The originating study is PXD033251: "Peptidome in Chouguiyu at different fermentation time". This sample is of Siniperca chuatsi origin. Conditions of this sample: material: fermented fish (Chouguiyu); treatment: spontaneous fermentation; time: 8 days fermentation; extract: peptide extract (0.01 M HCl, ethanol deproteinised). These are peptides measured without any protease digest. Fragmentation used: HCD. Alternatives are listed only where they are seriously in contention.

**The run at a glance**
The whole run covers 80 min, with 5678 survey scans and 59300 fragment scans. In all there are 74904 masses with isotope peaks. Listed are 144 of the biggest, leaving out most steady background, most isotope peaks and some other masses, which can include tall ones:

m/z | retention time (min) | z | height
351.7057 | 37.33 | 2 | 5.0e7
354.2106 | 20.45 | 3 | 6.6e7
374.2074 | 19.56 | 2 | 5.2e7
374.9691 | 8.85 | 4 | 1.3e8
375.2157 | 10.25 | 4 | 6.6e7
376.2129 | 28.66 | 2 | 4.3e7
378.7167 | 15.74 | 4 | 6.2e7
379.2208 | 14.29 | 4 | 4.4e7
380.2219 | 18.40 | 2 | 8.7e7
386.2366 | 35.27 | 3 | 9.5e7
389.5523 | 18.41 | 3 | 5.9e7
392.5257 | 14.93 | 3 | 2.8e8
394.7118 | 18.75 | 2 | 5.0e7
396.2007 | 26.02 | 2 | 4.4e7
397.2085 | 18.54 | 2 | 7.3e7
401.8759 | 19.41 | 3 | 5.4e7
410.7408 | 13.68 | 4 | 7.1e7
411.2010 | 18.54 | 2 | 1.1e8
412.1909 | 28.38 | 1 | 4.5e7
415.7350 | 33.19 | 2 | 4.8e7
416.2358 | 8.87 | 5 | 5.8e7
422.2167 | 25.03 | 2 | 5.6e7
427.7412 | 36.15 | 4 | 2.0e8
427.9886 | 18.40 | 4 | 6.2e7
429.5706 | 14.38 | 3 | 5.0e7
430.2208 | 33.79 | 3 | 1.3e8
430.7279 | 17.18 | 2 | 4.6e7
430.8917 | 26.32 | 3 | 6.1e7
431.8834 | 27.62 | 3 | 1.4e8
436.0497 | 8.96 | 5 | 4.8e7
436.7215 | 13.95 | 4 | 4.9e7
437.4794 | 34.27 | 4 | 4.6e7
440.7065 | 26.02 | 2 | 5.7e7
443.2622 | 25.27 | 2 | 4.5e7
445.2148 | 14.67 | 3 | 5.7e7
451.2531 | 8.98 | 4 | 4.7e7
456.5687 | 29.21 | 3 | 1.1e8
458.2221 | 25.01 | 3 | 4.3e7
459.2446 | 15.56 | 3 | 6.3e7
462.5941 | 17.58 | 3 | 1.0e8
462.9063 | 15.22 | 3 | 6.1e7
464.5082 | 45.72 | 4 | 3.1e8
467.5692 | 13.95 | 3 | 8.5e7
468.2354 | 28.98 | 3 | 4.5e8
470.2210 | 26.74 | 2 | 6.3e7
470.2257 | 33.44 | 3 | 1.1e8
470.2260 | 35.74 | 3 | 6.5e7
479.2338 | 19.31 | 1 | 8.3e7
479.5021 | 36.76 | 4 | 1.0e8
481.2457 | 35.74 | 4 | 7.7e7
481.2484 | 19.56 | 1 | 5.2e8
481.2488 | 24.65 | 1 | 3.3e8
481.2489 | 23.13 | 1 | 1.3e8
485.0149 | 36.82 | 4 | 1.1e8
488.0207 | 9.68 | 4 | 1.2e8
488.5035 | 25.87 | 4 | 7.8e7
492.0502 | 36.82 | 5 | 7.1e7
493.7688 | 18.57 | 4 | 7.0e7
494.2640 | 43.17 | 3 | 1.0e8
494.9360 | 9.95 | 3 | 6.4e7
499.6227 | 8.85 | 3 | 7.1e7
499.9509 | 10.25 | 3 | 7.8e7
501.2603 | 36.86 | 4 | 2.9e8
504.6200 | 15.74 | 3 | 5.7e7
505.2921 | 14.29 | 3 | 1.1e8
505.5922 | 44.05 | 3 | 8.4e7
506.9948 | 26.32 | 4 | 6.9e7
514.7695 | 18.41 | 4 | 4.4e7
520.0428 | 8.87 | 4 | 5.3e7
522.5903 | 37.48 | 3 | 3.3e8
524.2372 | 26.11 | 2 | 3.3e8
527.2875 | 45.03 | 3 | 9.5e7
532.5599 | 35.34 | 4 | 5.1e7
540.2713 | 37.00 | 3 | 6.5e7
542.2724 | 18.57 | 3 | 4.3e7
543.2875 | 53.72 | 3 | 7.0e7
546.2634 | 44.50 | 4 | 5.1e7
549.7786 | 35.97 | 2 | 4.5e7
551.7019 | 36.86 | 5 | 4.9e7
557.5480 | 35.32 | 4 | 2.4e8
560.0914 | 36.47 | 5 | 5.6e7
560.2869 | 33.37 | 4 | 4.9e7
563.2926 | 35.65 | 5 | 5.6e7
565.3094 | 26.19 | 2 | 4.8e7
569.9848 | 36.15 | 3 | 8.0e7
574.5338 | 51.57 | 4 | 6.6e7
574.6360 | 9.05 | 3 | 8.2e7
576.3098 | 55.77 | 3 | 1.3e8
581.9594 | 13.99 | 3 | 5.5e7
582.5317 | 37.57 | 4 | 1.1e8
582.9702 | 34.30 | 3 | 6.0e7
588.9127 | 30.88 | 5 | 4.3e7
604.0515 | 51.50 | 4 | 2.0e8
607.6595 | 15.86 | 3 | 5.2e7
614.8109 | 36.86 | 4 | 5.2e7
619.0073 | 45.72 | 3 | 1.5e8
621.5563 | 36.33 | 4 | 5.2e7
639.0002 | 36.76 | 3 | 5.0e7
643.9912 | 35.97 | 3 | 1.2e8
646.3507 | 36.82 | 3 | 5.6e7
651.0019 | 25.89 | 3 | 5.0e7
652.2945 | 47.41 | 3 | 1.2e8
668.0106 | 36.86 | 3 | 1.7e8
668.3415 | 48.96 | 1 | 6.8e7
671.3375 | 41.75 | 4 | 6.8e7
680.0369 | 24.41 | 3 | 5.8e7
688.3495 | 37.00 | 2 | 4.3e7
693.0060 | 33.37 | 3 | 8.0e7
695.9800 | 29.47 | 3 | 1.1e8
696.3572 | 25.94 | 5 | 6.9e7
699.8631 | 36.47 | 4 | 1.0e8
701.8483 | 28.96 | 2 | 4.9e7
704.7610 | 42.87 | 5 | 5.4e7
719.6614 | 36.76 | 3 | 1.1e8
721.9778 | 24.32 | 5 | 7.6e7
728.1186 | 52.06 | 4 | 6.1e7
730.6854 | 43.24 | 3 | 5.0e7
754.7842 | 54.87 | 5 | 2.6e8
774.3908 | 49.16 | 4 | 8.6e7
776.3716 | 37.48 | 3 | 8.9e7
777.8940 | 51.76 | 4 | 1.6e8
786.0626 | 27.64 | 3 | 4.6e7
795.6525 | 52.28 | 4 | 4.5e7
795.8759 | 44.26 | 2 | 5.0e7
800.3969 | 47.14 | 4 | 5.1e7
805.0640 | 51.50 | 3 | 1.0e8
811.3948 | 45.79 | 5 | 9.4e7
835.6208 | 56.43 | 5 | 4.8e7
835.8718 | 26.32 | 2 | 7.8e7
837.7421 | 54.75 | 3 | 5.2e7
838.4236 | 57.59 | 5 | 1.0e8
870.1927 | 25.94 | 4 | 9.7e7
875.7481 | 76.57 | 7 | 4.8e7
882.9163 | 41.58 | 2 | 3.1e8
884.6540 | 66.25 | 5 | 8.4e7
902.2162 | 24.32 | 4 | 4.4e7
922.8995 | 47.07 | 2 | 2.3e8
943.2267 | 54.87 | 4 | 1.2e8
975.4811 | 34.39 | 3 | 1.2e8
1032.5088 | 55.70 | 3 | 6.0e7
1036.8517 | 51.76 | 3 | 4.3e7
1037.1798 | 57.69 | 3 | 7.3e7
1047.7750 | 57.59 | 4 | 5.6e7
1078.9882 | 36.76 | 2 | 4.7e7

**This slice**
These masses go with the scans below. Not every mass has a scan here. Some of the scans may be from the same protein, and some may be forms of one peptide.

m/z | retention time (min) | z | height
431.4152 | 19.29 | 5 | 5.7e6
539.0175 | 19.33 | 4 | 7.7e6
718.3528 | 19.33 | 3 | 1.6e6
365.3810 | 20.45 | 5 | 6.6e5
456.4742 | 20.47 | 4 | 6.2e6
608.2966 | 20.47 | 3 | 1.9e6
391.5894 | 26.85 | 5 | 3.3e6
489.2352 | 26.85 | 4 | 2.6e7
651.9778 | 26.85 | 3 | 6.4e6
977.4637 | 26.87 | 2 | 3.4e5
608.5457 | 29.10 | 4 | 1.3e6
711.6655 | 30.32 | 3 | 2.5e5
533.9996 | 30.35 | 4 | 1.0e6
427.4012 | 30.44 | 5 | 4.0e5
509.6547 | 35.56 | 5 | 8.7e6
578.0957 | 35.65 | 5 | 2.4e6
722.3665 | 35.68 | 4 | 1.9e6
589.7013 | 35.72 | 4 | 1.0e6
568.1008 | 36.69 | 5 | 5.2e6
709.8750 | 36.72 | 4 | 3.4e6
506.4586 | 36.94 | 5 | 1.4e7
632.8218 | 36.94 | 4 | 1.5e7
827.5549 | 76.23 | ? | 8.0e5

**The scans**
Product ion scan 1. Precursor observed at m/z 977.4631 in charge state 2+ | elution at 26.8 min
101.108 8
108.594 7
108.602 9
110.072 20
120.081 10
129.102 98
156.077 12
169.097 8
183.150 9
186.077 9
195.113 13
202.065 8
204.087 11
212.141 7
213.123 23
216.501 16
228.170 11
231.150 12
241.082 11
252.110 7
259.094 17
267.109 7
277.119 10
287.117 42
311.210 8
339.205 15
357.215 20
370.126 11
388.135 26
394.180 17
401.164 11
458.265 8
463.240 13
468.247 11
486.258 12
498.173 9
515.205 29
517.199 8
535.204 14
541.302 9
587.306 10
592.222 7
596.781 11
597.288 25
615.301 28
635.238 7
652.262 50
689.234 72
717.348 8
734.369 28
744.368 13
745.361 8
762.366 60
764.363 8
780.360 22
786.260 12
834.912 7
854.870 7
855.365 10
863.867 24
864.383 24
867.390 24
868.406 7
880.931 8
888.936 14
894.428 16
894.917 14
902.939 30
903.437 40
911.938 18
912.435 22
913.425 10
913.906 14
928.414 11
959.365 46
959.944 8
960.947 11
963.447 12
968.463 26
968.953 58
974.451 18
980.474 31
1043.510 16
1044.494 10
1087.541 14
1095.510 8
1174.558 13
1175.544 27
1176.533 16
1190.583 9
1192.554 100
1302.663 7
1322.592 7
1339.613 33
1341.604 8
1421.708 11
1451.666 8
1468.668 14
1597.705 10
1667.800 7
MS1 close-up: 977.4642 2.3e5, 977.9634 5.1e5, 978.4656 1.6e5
Fragment assignments: 287.117 is y_2 +HM, 401.164 is y_3 +N, 515.205 is y_4 +N, 652.262 is y_5 +H, 780.360 is y_6 +K, 867.390 is y_7 +S, 980.474 is y_8 +L, 1095.510 is y_9 +D, 1192.554 is y_10 +P, 596.781 is y_10^2, 1339.613 is y_11 +F, 1468.668 is y_12 +E, 1597.705 is y_13 +E, 863.867 is y_14^2 +E, 913.425 is y_15^2 +V, 228.170 is b_2 +KV, 357.215 is b_3 +E, 486.258 is b_4 +E, 615.301 is b_5 +E, 762.366 is b_6 +F, 974.451 is b_8 +PD, 1087.541 is b_9 +L, 1174.558 is b_10 +S, 1302.663 is b_11 +K, 1667.800 is b_14 +HNN, 902.939 is b_15^2 +H, 498.173 is y_4-NH3, 635.238 is y_5-NH3, 963.447 is y_8-NH3, 1175.544 is y_10-NH3, 1322.592 is y_11-NH3, 854.870 is y_14-H2O^2, 855.365 is y_14-NH3^2, 339.205 is b_3-H2O, 468.247 is b_4-H2O, 597.288 is b_5-H2O, 744.368 is b_6-H2O, 1421.708 is b_12-H2O, 894.428 is b_15-NH3^2, 101.108 is a_1, 458.265 is a_4, 587.306 is a_5, 734.369 is a_6, 968.463 is parent-H2O^2, 968.953 is parent-NH3^2, 241.082 is internal EE-H2O, 252.110 is internal HN, 259.094 is internal EE, 277.119 is internal EF, 370.126 is internal EEE-H2O, 388.135 is internal EEE, 535.204 is internal EEEF, 541.302 is internal PDLSK, 110.072 is H immonium, 120.081 is F immonium, 903.437 is b_15^2 isotope
Top candidate: KVEEEFPDLSKHNNHM
Confidence: 0.99
Protein: creatine kinase (C7ASM1, Siniperca chuatsi)

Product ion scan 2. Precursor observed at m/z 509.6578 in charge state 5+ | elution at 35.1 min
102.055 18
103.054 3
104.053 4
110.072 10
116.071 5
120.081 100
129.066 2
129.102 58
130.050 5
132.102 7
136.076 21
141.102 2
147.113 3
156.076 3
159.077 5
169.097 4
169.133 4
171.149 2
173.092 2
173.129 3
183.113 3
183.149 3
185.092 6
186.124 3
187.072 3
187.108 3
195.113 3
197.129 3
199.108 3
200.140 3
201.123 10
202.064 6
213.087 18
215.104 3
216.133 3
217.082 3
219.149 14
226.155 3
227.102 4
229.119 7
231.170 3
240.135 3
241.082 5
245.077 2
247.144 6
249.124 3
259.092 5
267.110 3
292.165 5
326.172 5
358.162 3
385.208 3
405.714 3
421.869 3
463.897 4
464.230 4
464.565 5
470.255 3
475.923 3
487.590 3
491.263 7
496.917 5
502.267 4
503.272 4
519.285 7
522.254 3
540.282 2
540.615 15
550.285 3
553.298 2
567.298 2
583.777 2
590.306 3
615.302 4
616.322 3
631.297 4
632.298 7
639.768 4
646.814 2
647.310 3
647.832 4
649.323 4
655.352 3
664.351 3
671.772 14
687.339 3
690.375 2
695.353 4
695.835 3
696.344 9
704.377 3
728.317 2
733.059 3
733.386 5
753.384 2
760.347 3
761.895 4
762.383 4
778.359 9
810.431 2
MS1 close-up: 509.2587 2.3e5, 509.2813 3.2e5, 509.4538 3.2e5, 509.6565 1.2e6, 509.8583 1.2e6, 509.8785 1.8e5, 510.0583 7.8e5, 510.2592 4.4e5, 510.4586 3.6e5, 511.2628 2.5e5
Fragment assignments: 132.102 is y_1 +L, 231.170 is y_2 +V, 540.282 is y_9^2, 647.832 is y_11^2 +SK, 704.377 is y_12^2 +L, 761.895 is y_13^2 +D, 810.431 is y_14^2 +P, 540.615 is y_14^3, 292.165 is b_2 +YK, 649.323 is b_5 +VEE, 778.359 is b_6 +E, 753.384 is y_13-NH3^2, 502.267 is b_4-H2O, 631.297 is b_5-H2O, 632.298 is b_5-NH3, 760.347 is b_6-H2O, 326.172 is internal PDL, 358.162 is internal VEE, 102.055 is E immonium, 104.053 is M immonium, 110.072 is H immonium, 120.081 is F immonium, 136.076 is Y immonium
Top candidate: YKVEEEFPDLSKHNNHM[Oxidation]AKVL
Confidence: 0.98
Protein: creatine kinase (C7ASM1, Siniperca chuatsi)

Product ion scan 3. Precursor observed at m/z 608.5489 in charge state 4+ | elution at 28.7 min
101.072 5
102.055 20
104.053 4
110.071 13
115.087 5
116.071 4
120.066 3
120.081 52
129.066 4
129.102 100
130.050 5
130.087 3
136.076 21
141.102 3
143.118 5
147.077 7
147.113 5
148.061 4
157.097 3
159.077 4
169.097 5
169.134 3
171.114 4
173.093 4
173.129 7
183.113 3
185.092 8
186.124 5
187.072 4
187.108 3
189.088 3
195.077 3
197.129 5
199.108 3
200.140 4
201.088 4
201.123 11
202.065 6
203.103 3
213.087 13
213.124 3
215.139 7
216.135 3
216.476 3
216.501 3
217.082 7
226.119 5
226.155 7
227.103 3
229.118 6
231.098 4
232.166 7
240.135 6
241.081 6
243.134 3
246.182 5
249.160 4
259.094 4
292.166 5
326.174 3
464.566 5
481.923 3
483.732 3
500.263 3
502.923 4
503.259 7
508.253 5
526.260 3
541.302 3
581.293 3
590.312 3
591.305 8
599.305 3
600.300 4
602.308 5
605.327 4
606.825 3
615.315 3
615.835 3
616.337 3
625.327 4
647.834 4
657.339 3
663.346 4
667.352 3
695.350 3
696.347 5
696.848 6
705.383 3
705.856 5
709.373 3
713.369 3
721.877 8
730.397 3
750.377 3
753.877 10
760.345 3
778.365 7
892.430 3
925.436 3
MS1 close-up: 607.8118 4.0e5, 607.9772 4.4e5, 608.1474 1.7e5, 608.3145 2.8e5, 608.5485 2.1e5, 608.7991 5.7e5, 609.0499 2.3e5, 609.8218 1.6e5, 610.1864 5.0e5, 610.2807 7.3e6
Compared with scan 2, this peptide measures about 113.09 Da lighter. Shared peaks include that scan's b_2 and b_6. Shifted by that mass, divided by the ion's charge: scan 2's y_9^2 to 483.732 (y_8^2 here), y_12^2 to 647.834 (y_11^2 here), y_14^2 to 753.877 (y_13^2 here), y_14^3 to 502.923 (y_13^3 here).
Fragment assignments: 246.182 is y_2 +KV, 483.732 is y_8^2, 591.305 is y_10^2 +SK, 647.834 is y_11^2 +L, 753.877 is y_13^2 +PD, 502.923 is y_13^3, 292.166 is b_2 +YK, 778.365 is b_6, 925.436 is b_7 +F, 696.347 is y_12-H2O^2, 696.848 is y_12-NH3^2, 721.877 is y_13-CH4SO^2, 503.259 is b_4-NH3, 760.345 is b_6-H2O, 326.174 is internal PDL, 541.302 is internal PDLSK, 102.055 is E immonium, 104.053 is M immonium, 110.071 is H immonium, 120.081 is F immonium, 136.076 is Y immonium
Top candidate: YKVEEEFPDLSKHNNHM[Oxidation]AKV
Confidence: 0.90
Protein: creatine kinase (C7ASM1, Siniperca chuatsi)

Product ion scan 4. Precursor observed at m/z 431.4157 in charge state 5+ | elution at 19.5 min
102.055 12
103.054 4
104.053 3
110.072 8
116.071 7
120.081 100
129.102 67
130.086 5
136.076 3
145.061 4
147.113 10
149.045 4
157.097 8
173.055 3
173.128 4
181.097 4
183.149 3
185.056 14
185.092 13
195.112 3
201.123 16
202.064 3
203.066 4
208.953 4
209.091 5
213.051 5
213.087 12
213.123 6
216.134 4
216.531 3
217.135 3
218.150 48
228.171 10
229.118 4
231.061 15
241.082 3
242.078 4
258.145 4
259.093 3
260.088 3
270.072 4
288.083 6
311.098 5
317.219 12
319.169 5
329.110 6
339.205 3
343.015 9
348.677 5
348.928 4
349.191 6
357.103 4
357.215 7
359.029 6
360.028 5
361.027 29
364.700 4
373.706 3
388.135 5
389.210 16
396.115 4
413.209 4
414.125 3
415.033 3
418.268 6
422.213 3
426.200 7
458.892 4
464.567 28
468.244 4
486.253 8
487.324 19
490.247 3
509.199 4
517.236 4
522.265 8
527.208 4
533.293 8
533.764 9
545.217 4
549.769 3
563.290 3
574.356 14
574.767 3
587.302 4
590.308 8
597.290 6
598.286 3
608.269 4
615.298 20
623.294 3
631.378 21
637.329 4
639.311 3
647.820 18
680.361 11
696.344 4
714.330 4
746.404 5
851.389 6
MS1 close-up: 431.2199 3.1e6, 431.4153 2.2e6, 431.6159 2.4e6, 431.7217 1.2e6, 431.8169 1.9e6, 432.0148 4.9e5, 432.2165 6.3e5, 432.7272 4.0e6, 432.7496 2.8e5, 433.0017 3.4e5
Against scan 1, the neutral mass is about 199.13 Da heavier. Recurring here: that scan's b_2, b_3, b_4 and b_5. Shifted by that mass, divided by the ion's charge: that scan's y_4 to 714.330 (y_6 here), y_5 to 851.389 (y_7 here), y_10^2 to 696.344 (y_12^2 here).
Fragment assignments: 147.113 is y_1 +K, 218.150 is y_2 +A, 349.191 is y_3 +M, 714.330 is y_6 +NNH, 851.389 is y_7 +H, 426.200 is y_7^2, 490.247 is y_8^2 +K, 533.764 is y_9^2 +S, 590.308 is y_10^2 +L, 647.820 is y_11^2 +D, 696.344 is y_12^2 +P, 464.567 is y_12^3, 228.171 is b_2 +KV, 357.215 is b_3 +E, 486.253 is b_4 +E, 615.298 is b_5 +E, 129.102 is y_1-H2O, 130.086 is y_1-NH3, 201.123 is y_2-NH3, 639.311 is y_11-NH3^2, 339.205 is b_3-H2O, 468.244 is b_4-H2O, 597.290 is b_5-H2O, 587.302 is a_5, 388.135 is internal EEE, 102.055 is E immonium, 104.053 is M immonium, 110.072 is H immonium, 120.081 is F immonium
Top candidate: KVEEEFPDLSKHNNHMAK
Confidence: 0.99
Protein: creatine kinase (C7ASM1, Siniperca chuatsi)

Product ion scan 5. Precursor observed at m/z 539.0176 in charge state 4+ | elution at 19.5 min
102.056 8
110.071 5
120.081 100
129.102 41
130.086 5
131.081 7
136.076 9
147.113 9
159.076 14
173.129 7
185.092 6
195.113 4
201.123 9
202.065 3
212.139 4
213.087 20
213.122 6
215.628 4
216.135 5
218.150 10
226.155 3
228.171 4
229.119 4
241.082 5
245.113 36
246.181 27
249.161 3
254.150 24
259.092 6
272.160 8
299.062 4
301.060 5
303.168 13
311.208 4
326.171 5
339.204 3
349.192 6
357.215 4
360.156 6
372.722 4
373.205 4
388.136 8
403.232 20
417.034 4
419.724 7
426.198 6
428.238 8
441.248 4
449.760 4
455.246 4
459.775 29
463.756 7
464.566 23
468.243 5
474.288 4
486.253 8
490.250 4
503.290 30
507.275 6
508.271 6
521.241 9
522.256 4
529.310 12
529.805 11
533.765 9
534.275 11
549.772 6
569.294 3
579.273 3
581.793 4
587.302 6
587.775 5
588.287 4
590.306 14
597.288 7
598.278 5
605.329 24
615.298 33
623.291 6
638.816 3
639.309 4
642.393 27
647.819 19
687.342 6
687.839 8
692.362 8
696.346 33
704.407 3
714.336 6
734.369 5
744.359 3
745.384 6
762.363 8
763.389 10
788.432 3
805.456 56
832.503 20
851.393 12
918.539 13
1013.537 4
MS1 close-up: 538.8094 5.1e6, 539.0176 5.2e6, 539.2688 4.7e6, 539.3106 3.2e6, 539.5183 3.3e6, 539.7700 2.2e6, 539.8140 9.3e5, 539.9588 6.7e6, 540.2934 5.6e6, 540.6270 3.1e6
The same neutral mass as scan 4, at another charge and at about the same time. Recurring here: that scan's y_7, y_7^2, y_8^2, y_9^2, y_10^2, y_11^2, y_12^2 and y_12^3.
Fragment assignments: 147.113 is y_1 +K, 218.150 is y_2 +A, 349.192 is y_3 +M, 714.336 is y_6 +NNH, 851.393 is y_7 +H, 426.198 is y_7^2, 490.250 is y_8^2 +K, 533.765 is y_9^2 +S, 590.306 is y_10^2 +L, 647.819 is y_11^2 +D, 696.346 is y_12^2 +P, 464.566 is y_12^3, 228.171 is b_2 +KV, 357.215 is b_3 +E, 486.253 is b_4 +E, 615.298 is b_5 +E, 762.363 is b_6 +F, 129.102 is y_1-H2O, 130.086 is y_1-NH3, 201.123 is y_2-NH3, 581.793 is y_10-NH3^2, 638.816 is y_11-H2O^2, 639.309 is y_11-NH3^2, 687.342 is y_12-H2O^2, 687.839 is y_12-NH3^2, 339.204 is b_3-H2O, 468.243 is b_4-H2O, 597.288 is b_5-H2O, 744.359 is b_6-H2O, 579.273 is b_10-NH3^2, 587.302 is a_5, 734.369 is a_6, 326.171 is internal PDL, 360.156 is internal FPD, 388.136 is internal EEE, 102.056 is E immonium, 110.071 is H immonium, 120.081 is F immonium
Top candidate: KVEEEFPDLSKHNNHMAK
Confidence: 0.99
Protein: creatine kinase (C7ASM1, Siniperca chuatsi)

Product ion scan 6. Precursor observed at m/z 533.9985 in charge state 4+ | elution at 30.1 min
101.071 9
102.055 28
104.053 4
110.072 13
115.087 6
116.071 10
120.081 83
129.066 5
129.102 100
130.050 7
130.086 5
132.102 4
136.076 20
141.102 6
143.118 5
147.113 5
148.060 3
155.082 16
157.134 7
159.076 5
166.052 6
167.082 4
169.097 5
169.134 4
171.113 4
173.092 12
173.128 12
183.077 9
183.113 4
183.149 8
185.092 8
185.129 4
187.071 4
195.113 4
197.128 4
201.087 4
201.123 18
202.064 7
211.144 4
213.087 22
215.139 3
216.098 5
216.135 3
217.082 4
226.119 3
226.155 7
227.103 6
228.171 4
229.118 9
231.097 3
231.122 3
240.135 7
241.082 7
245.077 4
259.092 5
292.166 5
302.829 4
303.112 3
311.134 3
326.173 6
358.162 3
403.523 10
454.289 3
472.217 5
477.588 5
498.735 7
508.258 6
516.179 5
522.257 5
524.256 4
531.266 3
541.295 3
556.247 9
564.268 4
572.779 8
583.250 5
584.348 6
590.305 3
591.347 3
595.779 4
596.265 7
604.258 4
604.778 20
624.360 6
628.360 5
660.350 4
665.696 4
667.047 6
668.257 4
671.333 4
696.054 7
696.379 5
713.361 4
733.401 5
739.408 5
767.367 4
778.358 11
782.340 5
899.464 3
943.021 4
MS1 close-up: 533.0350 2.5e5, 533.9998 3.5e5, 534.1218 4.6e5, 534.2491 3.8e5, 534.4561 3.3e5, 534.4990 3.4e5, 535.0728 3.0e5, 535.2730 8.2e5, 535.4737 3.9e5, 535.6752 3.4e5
Against scan 3, the neutral mass is about 298.20 Da lighter. Shared peaks include that scan's b_2 and b_6. Moved by the same mass, divided by the ion's charge: that scan's y_11^2 to 498.735 (y_8^2 here), y_13^2 to 604.778 (y_10^2 here), y_13^3 to 403.523 (y_10^3 here).
Fragment assignments: 166.052 is y_1 +M[Oxidation], 303.112 is y_2 +H, 668.257 is y_5 +HNN, 498.735 is y_8^2 +LSK, 556.247 is y_9^2 +D, 604.778 is y_10^2 +P, 403.523 is y_10^3, 292.166 is b_2 +YK, 778.358 is b_6, 604.258 is y_5-CH4SO, 572.779 is y_10-CH4SO^2, 595.779 is y_10-H2O^2, 596.265 is y_10-NH3^2, 326.173 is internal PDL, 358.162 is internal VEE, 541.295 is internal PDLSK, 102.055 is E immonium, 104.053 is M immonium, 110.072 is H immonium, 120.081 is F immonium, 136.076 is Y immonium
Top candidate: YKVEEEFPDLSKHNNHM[Oxidation]
Confidence: 0.98
Protein: creatine kinase (C7ASM1, Siniperca chuatsi)

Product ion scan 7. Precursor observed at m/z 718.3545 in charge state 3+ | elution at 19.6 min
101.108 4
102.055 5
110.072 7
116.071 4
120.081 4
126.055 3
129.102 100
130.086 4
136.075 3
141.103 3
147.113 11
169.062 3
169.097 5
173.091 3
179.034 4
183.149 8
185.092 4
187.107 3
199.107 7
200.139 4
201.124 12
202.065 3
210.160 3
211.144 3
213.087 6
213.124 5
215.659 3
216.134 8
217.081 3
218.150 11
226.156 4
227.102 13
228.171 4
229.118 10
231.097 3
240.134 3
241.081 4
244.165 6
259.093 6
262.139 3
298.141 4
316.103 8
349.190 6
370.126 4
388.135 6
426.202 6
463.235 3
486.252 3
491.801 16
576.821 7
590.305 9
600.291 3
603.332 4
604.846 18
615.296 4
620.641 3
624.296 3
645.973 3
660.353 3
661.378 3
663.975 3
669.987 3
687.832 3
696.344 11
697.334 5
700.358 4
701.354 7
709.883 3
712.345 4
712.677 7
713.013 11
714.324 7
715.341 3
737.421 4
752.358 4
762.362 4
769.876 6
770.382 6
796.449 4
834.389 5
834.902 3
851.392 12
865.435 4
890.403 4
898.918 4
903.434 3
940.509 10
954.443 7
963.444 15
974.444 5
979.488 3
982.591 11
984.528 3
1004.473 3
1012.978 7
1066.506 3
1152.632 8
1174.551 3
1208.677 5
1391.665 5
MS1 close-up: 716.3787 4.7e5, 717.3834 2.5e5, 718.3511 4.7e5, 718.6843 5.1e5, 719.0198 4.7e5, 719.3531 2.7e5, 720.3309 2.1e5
The same neutral mass as scan 5, in a different charge state and at about the same time. Shared peaks include scan 5's y_1, y_2, y_3, y_6, y_7, y_7^2, y_10^2 and y_12^2.
Fragment assignments: 147.113 is y_1 +K, 218.150 is y_2 +A, 349.190 is y_3 +M, 600.291 is y_5 +NH, 714.324 is y_6 +N, 851.392 is y_7 +H, 426.202 is y_7^2, 979.488 is y_8 +K, 1066.506 is y_9 +S, 590.305 is y_10^2 +L, 1391.665 is y_12 +PD, 696.344 is y_12^2, 769.876 is y_13^2 +F, 898.918 is y_15^2 +EE, 963.444 is y_16^2 +E, 1012.978 is y_17^2 +V, 228.171 is b_2 +KV, 486.252 is b_4 +EE, 615.296 is b_5 +E, 762.362 is b_6 +F, 974.444 is b_8 +PD, 1174.551 is b_10 +LS, 834.389 is b_14^2, 129.102 is y_1-H2O, 130.086 is y_1-NH3, 200.139 is y_2-H2O, 201.124 is y_2-NH3, 687.832 is y_12-NH3^2, 890.403 is y_15-NH3^2, 954.443 is y_16-H2O^2, 1004.473 is y_17-NH3^2, 210.160 is b_2-H2O, 211.144 is b_2-NH3, 101.108 is a_1, 712.345 is parent-H2O^3, 712.677 is parent-NH3^3, 370.126 is internal EEE-H2O, 388.135 is internal EEE, 102.055 is E immonium, 110.072 is H immonium, 120.081 is F immonium, 713.013 is parent-NH3^3 isotope, 770.382 is y_13^2 isotope
Top candidate: KVEEEFPDLSKHNNHMAK
Confidence: 0.99
Protein: creatine kinase (C7ASM1, Siniperca chuatsi)

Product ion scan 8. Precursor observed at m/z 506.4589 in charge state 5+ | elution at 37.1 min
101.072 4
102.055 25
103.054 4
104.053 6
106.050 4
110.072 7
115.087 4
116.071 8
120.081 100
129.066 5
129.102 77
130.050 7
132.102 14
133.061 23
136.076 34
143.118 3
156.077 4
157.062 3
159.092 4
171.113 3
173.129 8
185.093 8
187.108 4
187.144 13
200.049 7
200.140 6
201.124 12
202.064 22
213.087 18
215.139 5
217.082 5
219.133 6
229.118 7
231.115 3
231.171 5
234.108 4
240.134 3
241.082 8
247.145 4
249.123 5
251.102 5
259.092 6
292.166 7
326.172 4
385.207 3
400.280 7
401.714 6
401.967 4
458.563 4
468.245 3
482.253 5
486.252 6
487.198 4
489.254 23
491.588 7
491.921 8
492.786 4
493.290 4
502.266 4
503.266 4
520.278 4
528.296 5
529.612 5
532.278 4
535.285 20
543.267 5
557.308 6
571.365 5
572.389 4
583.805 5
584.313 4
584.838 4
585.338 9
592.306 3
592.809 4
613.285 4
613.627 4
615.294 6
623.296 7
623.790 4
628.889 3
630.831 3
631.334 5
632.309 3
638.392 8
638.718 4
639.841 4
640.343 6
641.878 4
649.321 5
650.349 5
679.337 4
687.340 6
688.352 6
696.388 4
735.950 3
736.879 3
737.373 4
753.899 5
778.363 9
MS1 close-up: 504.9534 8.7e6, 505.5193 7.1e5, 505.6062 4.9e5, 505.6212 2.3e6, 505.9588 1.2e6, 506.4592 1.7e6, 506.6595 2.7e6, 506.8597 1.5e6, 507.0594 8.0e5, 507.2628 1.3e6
Against scan 2, the neutral mass is about 15.99 Da lighter. Recurring here: scan 2's b_2, b_5, b_6, y_1 and y_2. Moved by the same mass, divided by the ion's charge: that scan's y_9^2 to 532.278, y_11^2 to 639.841, y_12^2 to 696.388, y_13^2 to 753.899, y_14^3 to 535.285.
Fragment assignments: 132.102 is y_1 +L, 231.171 is y_2 +V, 532.278 is y_9^2, 639.841 is y_11^2 +SK, 696.388 is y_12^2 +L, 753.899 is y_13^2 +D, 535.285 is y_14^3 +P, 584.313 is y_15^3 +F, 292.166 is b_2 +YK, 520.278 is b_4 +VE, 649.321 is b_5 +E, 778.363 is b_6 +E, 630.831 is y_11-H2O^2, 631.334 is y_11-NH3^2, 502.266 is b_4-H2O, 326.172 is internal PDL, 102.055 is E immonium, 104.053 is M immonium, 110.072 is H immonium, 120.081 is F immonium, 136.076 is Y immonium, 640.343 is y_11^2 isotope
Top candidate: YKVEEEFPDLSKHNNHMAKVL
Confidence: 0.99
Protein: creatine kinase (C7ASM1, Siniperca chuatsi)

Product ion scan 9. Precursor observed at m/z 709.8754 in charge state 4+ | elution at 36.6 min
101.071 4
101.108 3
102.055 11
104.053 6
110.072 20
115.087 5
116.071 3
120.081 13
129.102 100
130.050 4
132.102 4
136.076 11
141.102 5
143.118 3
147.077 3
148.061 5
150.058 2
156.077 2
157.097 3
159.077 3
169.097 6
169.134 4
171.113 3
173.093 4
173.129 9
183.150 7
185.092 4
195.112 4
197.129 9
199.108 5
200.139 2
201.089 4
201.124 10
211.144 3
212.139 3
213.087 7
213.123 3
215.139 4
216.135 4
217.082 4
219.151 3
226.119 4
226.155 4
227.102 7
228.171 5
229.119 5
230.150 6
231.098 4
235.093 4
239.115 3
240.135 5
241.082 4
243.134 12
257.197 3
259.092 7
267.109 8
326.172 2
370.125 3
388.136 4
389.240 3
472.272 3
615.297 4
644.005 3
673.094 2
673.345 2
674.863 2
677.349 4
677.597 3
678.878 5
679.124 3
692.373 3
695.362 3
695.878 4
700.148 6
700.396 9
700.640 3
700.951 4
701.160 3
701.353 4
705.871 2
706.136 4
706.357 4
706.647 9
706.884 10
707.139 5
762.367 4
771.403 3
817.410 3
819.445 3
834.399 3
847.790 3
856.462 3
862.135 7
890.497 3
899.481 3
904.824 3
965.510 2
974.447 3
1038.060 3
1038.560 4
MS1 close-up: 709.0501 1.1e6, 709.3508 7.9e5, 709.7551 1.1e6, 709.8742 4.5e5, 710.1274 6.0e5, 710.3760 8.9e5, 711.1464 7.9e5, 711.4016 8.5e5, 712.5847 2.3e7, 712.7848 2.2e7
Compared with scan 4, the neutral mass is about 683.43 Da heavier. Shared peaks include scan 4's b_2 and b_5. Shifted by that mass, divided by the ion's charge: scan 4's y_12^2 to 1038.060 (y_18^2 here), y_12^3 to 692.373 (y_18^3 here).
Fragment assignments: 132.102 is y_1 +I, 389.240 is y_3 +KE, 1038.060 is y_18^2, 692.373 is y_18^3, 228.171 is b_2 +KV, 615.297 is b_5 +EEE, 762.367 is b_6 +F, 974.447 is b_8 +PD, 834.399 is b_14^2, 243.134 is y_2-H2O, 472.272 is y_4-H2O, 211.144 is b_2-NH3, 101.108 is a_1, 102.055 is E immonium, 104.053 is M immonium, 110.072 is H immonium, 120.081 is F immonium, 1038.560 is y_18^2 isotope
Top candidate: KVEEEFPDLSKHNNHMAKVLTKEI
Confidence: 0.90
Protein: creatine kinase (C7ASM1, Siniperca chuatsi)

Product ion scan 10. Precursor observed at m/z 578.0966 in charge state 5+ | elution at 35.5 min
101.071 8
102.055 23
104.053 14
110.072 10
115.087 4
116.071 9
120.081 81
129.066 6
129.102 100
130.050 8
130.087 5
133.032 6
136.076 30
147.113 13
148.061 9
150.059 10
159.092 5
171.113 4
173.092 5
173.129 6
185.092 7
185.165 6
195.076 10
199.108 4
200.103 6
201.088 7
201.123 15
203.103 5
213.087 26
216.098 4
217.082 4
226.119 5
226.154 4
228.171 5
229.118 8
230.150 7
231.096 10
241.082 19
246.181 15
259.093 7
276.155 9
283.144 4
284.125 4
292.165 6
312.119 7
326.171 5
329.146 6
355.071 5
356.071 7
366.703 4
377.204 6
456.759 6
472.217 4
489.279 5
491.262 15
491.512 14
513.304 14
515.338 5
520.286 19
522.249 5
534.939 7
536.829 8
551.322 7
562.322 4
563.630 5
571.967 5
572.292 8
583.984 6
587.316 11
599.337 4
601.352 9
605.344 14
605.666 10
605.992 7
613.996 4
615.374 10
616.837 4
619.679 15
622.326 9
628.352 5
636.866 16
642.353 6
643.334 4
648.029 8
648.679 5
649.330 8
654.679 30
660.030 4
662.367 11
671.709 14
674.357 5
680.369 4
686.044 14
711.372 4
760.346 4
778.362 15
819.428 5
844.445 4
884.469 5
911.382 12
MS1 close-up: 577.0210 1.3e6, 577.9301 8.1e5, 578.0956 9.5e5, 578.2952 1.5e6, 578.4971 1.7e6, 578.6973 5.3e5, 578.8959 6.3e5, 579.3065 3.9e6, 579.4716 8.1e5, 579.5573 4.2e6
Compared with scan 8, this peptide measures about 358.19 Da heavier. Recurring here: scan 8's b_2, b_4, b_5 and b_6. Moved by the same mass, divided by the ion's charge: that scan's y_9^2 to 711.372 (y_12^2 here), y_14^3 to 654.679 (y_17^3 here).
Fragment assignments: 148.061 is y_1 +E, 276.155 is y_2 +K, 377.204 is y_3 +T, 711.372 is y_12^2, 583.984 is y_15^3 +LSK, 622.326 is y_16^3 +D, 654.679 is y_17^3 +P, 292.165 is b_2 +YK, 520.286 is b_4 +VE, 649.330 is b_5 +E, 778.362 is b_6 +E, 534.939 is b_13^3, 130.050 is y_1-H2O, 760.346 is b_6-H2O, 326.171 is internal PDL, 102.055 is E immonium, 104.053 is M immonium, 110.072 is H immonium, 120.081 is F immonium, 136.076 is Y immonium
Top candidate: YKVEEEFPDLSKHNNHMAKVLTKE
Confidence: 0.99
Protein: creatine kinase (C7ASM1, Siniperca chuatsi)

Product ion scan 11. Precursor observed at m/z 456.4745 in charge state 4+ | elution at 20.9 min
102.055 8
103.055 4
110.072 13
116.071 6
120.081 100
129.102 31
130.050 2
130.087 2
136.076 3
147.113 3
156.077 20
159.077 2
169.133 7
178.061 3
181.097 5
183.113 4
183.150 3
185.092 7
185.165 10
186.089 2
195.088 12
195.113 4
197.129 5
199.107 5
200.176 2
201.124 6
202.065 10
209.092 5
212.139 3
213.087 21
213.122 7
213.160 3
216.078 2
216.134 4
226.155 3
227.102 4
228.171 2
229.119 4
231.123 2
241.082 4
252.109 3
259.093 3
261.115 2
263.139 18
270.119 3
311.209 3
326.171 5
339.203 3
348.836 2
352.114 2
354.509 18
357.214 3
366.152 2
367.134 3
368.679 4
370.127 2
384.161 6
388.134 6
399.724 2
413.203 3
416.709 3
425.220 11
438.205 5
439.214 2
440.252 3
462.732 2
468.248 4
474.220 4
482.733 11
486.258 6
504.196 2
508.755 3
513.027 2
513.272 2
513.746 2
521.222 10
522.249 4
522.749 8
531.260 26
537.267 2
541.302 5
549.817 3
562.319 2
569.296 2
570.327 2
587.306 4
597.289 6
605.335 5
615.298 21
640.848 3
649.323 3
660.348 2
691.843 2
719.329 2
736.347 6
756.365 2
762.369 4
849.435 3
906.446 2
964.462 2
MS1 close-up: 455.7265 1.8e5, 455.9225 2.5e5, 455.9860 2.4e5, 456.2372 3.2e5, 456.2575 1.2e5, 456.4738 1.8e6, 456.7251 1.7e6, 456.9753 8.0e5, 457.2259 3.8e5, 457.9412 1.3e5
Compared with scan 1, this peptide measures about 131.04 Da lighter. The peaks in common include scan 1's b_2, b_3, b_4, b_5 and b_6. Moved by the same mass: that scan's y_2 to 156.077 (y_1 here), y_3 to 270.119 (y_2 here), y_4 to 384.161 (y_3 here), y_5 to 521.222 (y_4 here), y_6 to 649.323 (y_5 here).
Fragment assignments: 156.077 is y_1 +H, 270.119 is y_2 +N, 384.161 is y_3 +N, 521.222 is y_4 +H, 261.115 is y_4^2, 649.323 is y_5 +K, 736.347 is y_6 +S, 368.679 is y_6^2, 849.435 is y_7 +L, 425.220 is y_7^2, 964.462 is y_8 +D, 482.733 is y_8^2, 531.260 is y_9^2 +P, 354.509 is y_9^3, 228.171 is b_2 +KV, 357.214 is b_3 +E, 486.258 is b_4 +E, 615.298 is b_5 +E, 762.369 is b_6 +F, 252.109 is y_2-H2O, 366.152 is y_3-H2O, 367.134 is y_3-NH3, 504.196 is y_4-NH3, 719.329 is y_6-NH3, 416.709 is y_7-NH3^2, 474.220 is y_8-NH3^2, 522.249 is y_9-H2O^2, 522.749 is y_9-NH3^2, 339.203 is b_3-H2O, 468.248 is b_4-H2O, 597.289 is b_5-H2O, 200.176 is a_2, 587.306 is a_5, 183.113 is internal LS-H2O, 185.092 is internal PD-CO, 201.124 is internal LS, 213.087 is internal PD, 216.134 is internal SK, 229.119 is internal VE, 241.082 is internal EE-H2O, 259.093 is internal EE, 326.171 is internal PDL, 370.127 is internal EEE-H2O, 388.134 is internal EEE, 413.203 is internal PDLS, 541.302 is internal PDLSK, 102.055 is E immonium, 110.072 is H immonium, 120.081 is F immonium
Top candidate: KVEEEFPDLSKHNNH
Confidence: 0.99
Protein: creatine kinase (C7ASM1, Siniperca chuatsi)

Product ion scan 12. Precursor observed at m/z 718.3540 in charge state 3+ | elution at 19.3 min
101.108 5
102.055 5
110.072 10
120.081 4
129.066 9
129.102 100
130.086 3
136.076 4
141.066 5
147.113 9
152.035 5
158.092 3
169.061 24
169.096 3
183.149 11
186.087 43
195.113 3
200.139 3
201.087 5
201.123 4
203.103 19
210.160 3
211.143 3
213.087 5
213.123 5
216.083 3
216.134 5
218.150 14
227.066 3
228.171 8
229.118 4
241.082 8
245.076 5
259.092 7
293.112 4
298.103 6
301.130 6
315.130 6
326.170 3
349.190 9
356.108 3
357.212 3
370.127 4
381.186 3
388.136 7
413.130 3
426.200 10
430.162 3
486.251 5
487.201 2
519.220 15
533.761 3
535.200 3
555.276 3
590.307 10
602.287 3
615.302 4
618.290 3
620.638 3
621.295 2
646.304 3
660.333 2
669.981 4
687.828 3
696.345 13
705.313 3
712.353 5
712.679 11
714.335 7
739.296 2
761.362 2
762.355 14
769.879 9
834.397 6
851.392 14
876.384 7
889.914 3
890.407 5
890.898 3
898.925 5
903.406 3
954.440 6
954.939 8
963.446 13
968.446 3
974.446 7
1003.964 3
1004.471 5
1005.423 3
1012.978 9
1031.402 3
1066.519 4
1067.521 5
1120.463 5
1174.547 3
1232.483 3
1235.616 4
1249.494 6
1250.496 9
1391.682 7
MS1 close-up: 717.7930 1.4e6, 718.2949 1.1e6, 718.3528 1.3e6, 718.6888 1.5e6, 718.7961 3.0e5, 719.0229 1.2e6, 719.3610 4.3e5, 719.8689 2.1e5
Same neutral mass as scan 5, at another charge and at about the same time. The peaks in common include scan 5's y_2, y_3, y_6, y_7, y_7^2, y_9^2, y_10^2 and y_12^2.
Fragment assignments: 147.113 is y_1 +K, 218.150 is y_2 +A, 349.190 is y_3 +M, 714.335 is y_6 +NNH, 851.392 is y_7 +H, 426.200 is y_7^2, 1066.519 is y_9 +SK, 533.761 is y_9^2, 590.307 is y_10^2 +L, 1391.682 is y_12 +PD, 696.345 is y_12^2, 769.879 is y_13^2 +F, 898.925 is y_15^2 +EE, 963.446 is y_16^2 +E, 1012.978 is y_17^2 +V, 228.171 is b_2 +KV, 357.212 is b_3 +E, 486.251 is b_4 +E, 615.302 is b_5 +E, 974.446 is b_8 +FPD, 1174.547 is b_10 +LS, 834.397 is b_14^2, 968.446 is b_16^2 +HM, 1003.964 is b_17^2 +A, 129.102 is y_1-H2O, 130.086 is y_1-NH3, 200.139 is y_2-H2O, 201.123 is y_2-NH3, 687.828 is y_12-NH3^2, 761.362 is y_13-NH3^2, 889.914 is y_15-H2O^2, 890.407 is y_15-NH3^2, 954.440 is y_16-H2O^2, 954.939 is y_16-NH3^2, 1004.471 is y_17-NH3^2, 210.160 is b_2-H2O, 211.143 is b_2-NH3, 101.108 is a_1, 712.353 is parent-H2O^3, 712.679 is parent-NH3^3, 326.170 is internal PDL, 370.127 is internal EEE-H2O, 388.136 is internal EEE, 487.201 is internal VEEE, 535.200 is internal EEEF, 102.055 is E immonium, 110.072 is H immonium, 120.081 is F immonium, 1067.521 is y_9 isotope
Top candidate: KVEEEFPDLSKHNNHMAK
Confidence: 0.99
Protein: creatine kinase (C7ASM1, Siniperca chuatsi)

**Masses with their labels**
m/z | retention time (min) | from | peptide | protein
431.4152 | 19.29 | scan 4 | KVEEEFPDLSKHNNHMAK | creatine kinase (C7ASM1)
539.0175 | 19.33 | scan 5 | KVEEEFPDLSKHNNHMAK | creatine kinase (C7ASM1)
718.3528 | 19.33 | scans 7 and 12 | KVEEEFPDLSKHNNHMAK | creatine kinase (C7ASM1)
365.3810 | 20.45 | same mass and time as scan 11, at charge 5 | KVEEEFPDLSKHNNH | creatine kinase (C7ASM1)
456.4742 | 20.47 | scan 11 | KVEEEFPDLSKHNNH | creatine kinase (C7ASM1)
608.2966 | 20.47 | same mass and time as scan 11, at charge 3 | KVEEEFPDLSKHNNH | creatine kinase (C7ASM1)
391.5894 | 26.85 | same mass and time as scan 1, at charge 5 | KVEEEFPDLSKHNNHM | creatine kinase (C7ASM1)
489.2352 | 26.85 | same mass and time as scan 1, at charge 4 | KVEEEFPDLSKHNNHM | creatine kinase (C7ASM1)
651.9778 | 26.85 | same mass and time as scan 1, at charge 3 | KVEEEFPDLSKHNNHM | creatine kinase (C7ASM1)
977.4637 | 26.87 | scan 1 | KVEEEFPDLSKHNNHM | creatine kinase (C7ASM1)
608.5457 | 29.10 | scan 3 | YKVEEEFPDLSKHNNHM[Oxidation]AKV | creatine kinase (C7ASM1)
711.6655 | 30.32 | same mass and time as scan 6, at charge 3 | YKVEEEFPDLSKHNNHM[Oxidation] | creatine kinase (C7ASM1)
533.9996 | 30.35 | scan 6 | YKVEEEFPDLSKHNNHM[Oxidation] | creatine kinase (C7ASM1)
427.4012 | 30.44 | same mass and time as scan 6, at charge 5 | YKVEEEFPDLSKHNNHM[Oxidation] | creatine kinase (C7ASM1)
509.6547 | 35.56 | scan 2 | YKVEEEFPDLSKHNNHM[Oxidation]AKVL | creatine kinase (C7ASM1)
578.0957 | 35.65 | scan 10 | YKVEEEFPDLSKHNNHMAKVLTKE | creatine kinase (C7ASM1)
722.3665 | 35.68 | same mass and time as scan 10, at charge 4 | YKVEEEFPDLSKHNNHMAKVLTKE | creatine kinase (C7ASM1)
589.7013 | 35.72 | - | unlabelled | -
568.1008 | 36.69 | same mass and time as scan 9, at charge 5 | KVEEEFPDLSKHNNHMAKVLTKEI | creatine kinase (C7ASM1)
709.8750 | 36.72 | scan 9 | KVEEEFPDLSKHNNHMAKVLTKEI | creatine kinase (C7ASM1)
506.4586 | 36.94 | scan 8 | YKVEEEFPDLSKHNNHMAKVL | creatine kinase (C7ASM1)
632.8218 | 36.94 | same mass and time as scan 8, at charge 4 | YKVEEEFPDLSKHNNHMAKVL | creatine kinase (C7ASM1)
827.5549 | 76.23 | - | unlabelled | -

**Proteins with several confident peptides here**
- Scans 1, 2, 3, 4, 5, 6, 7, 8, 9, 10, 11 and 12: 8 peptides of creatine kinase (C7ASM1, Siniperca chuatsi). These scans cover residues 14-38 of its 381 residues.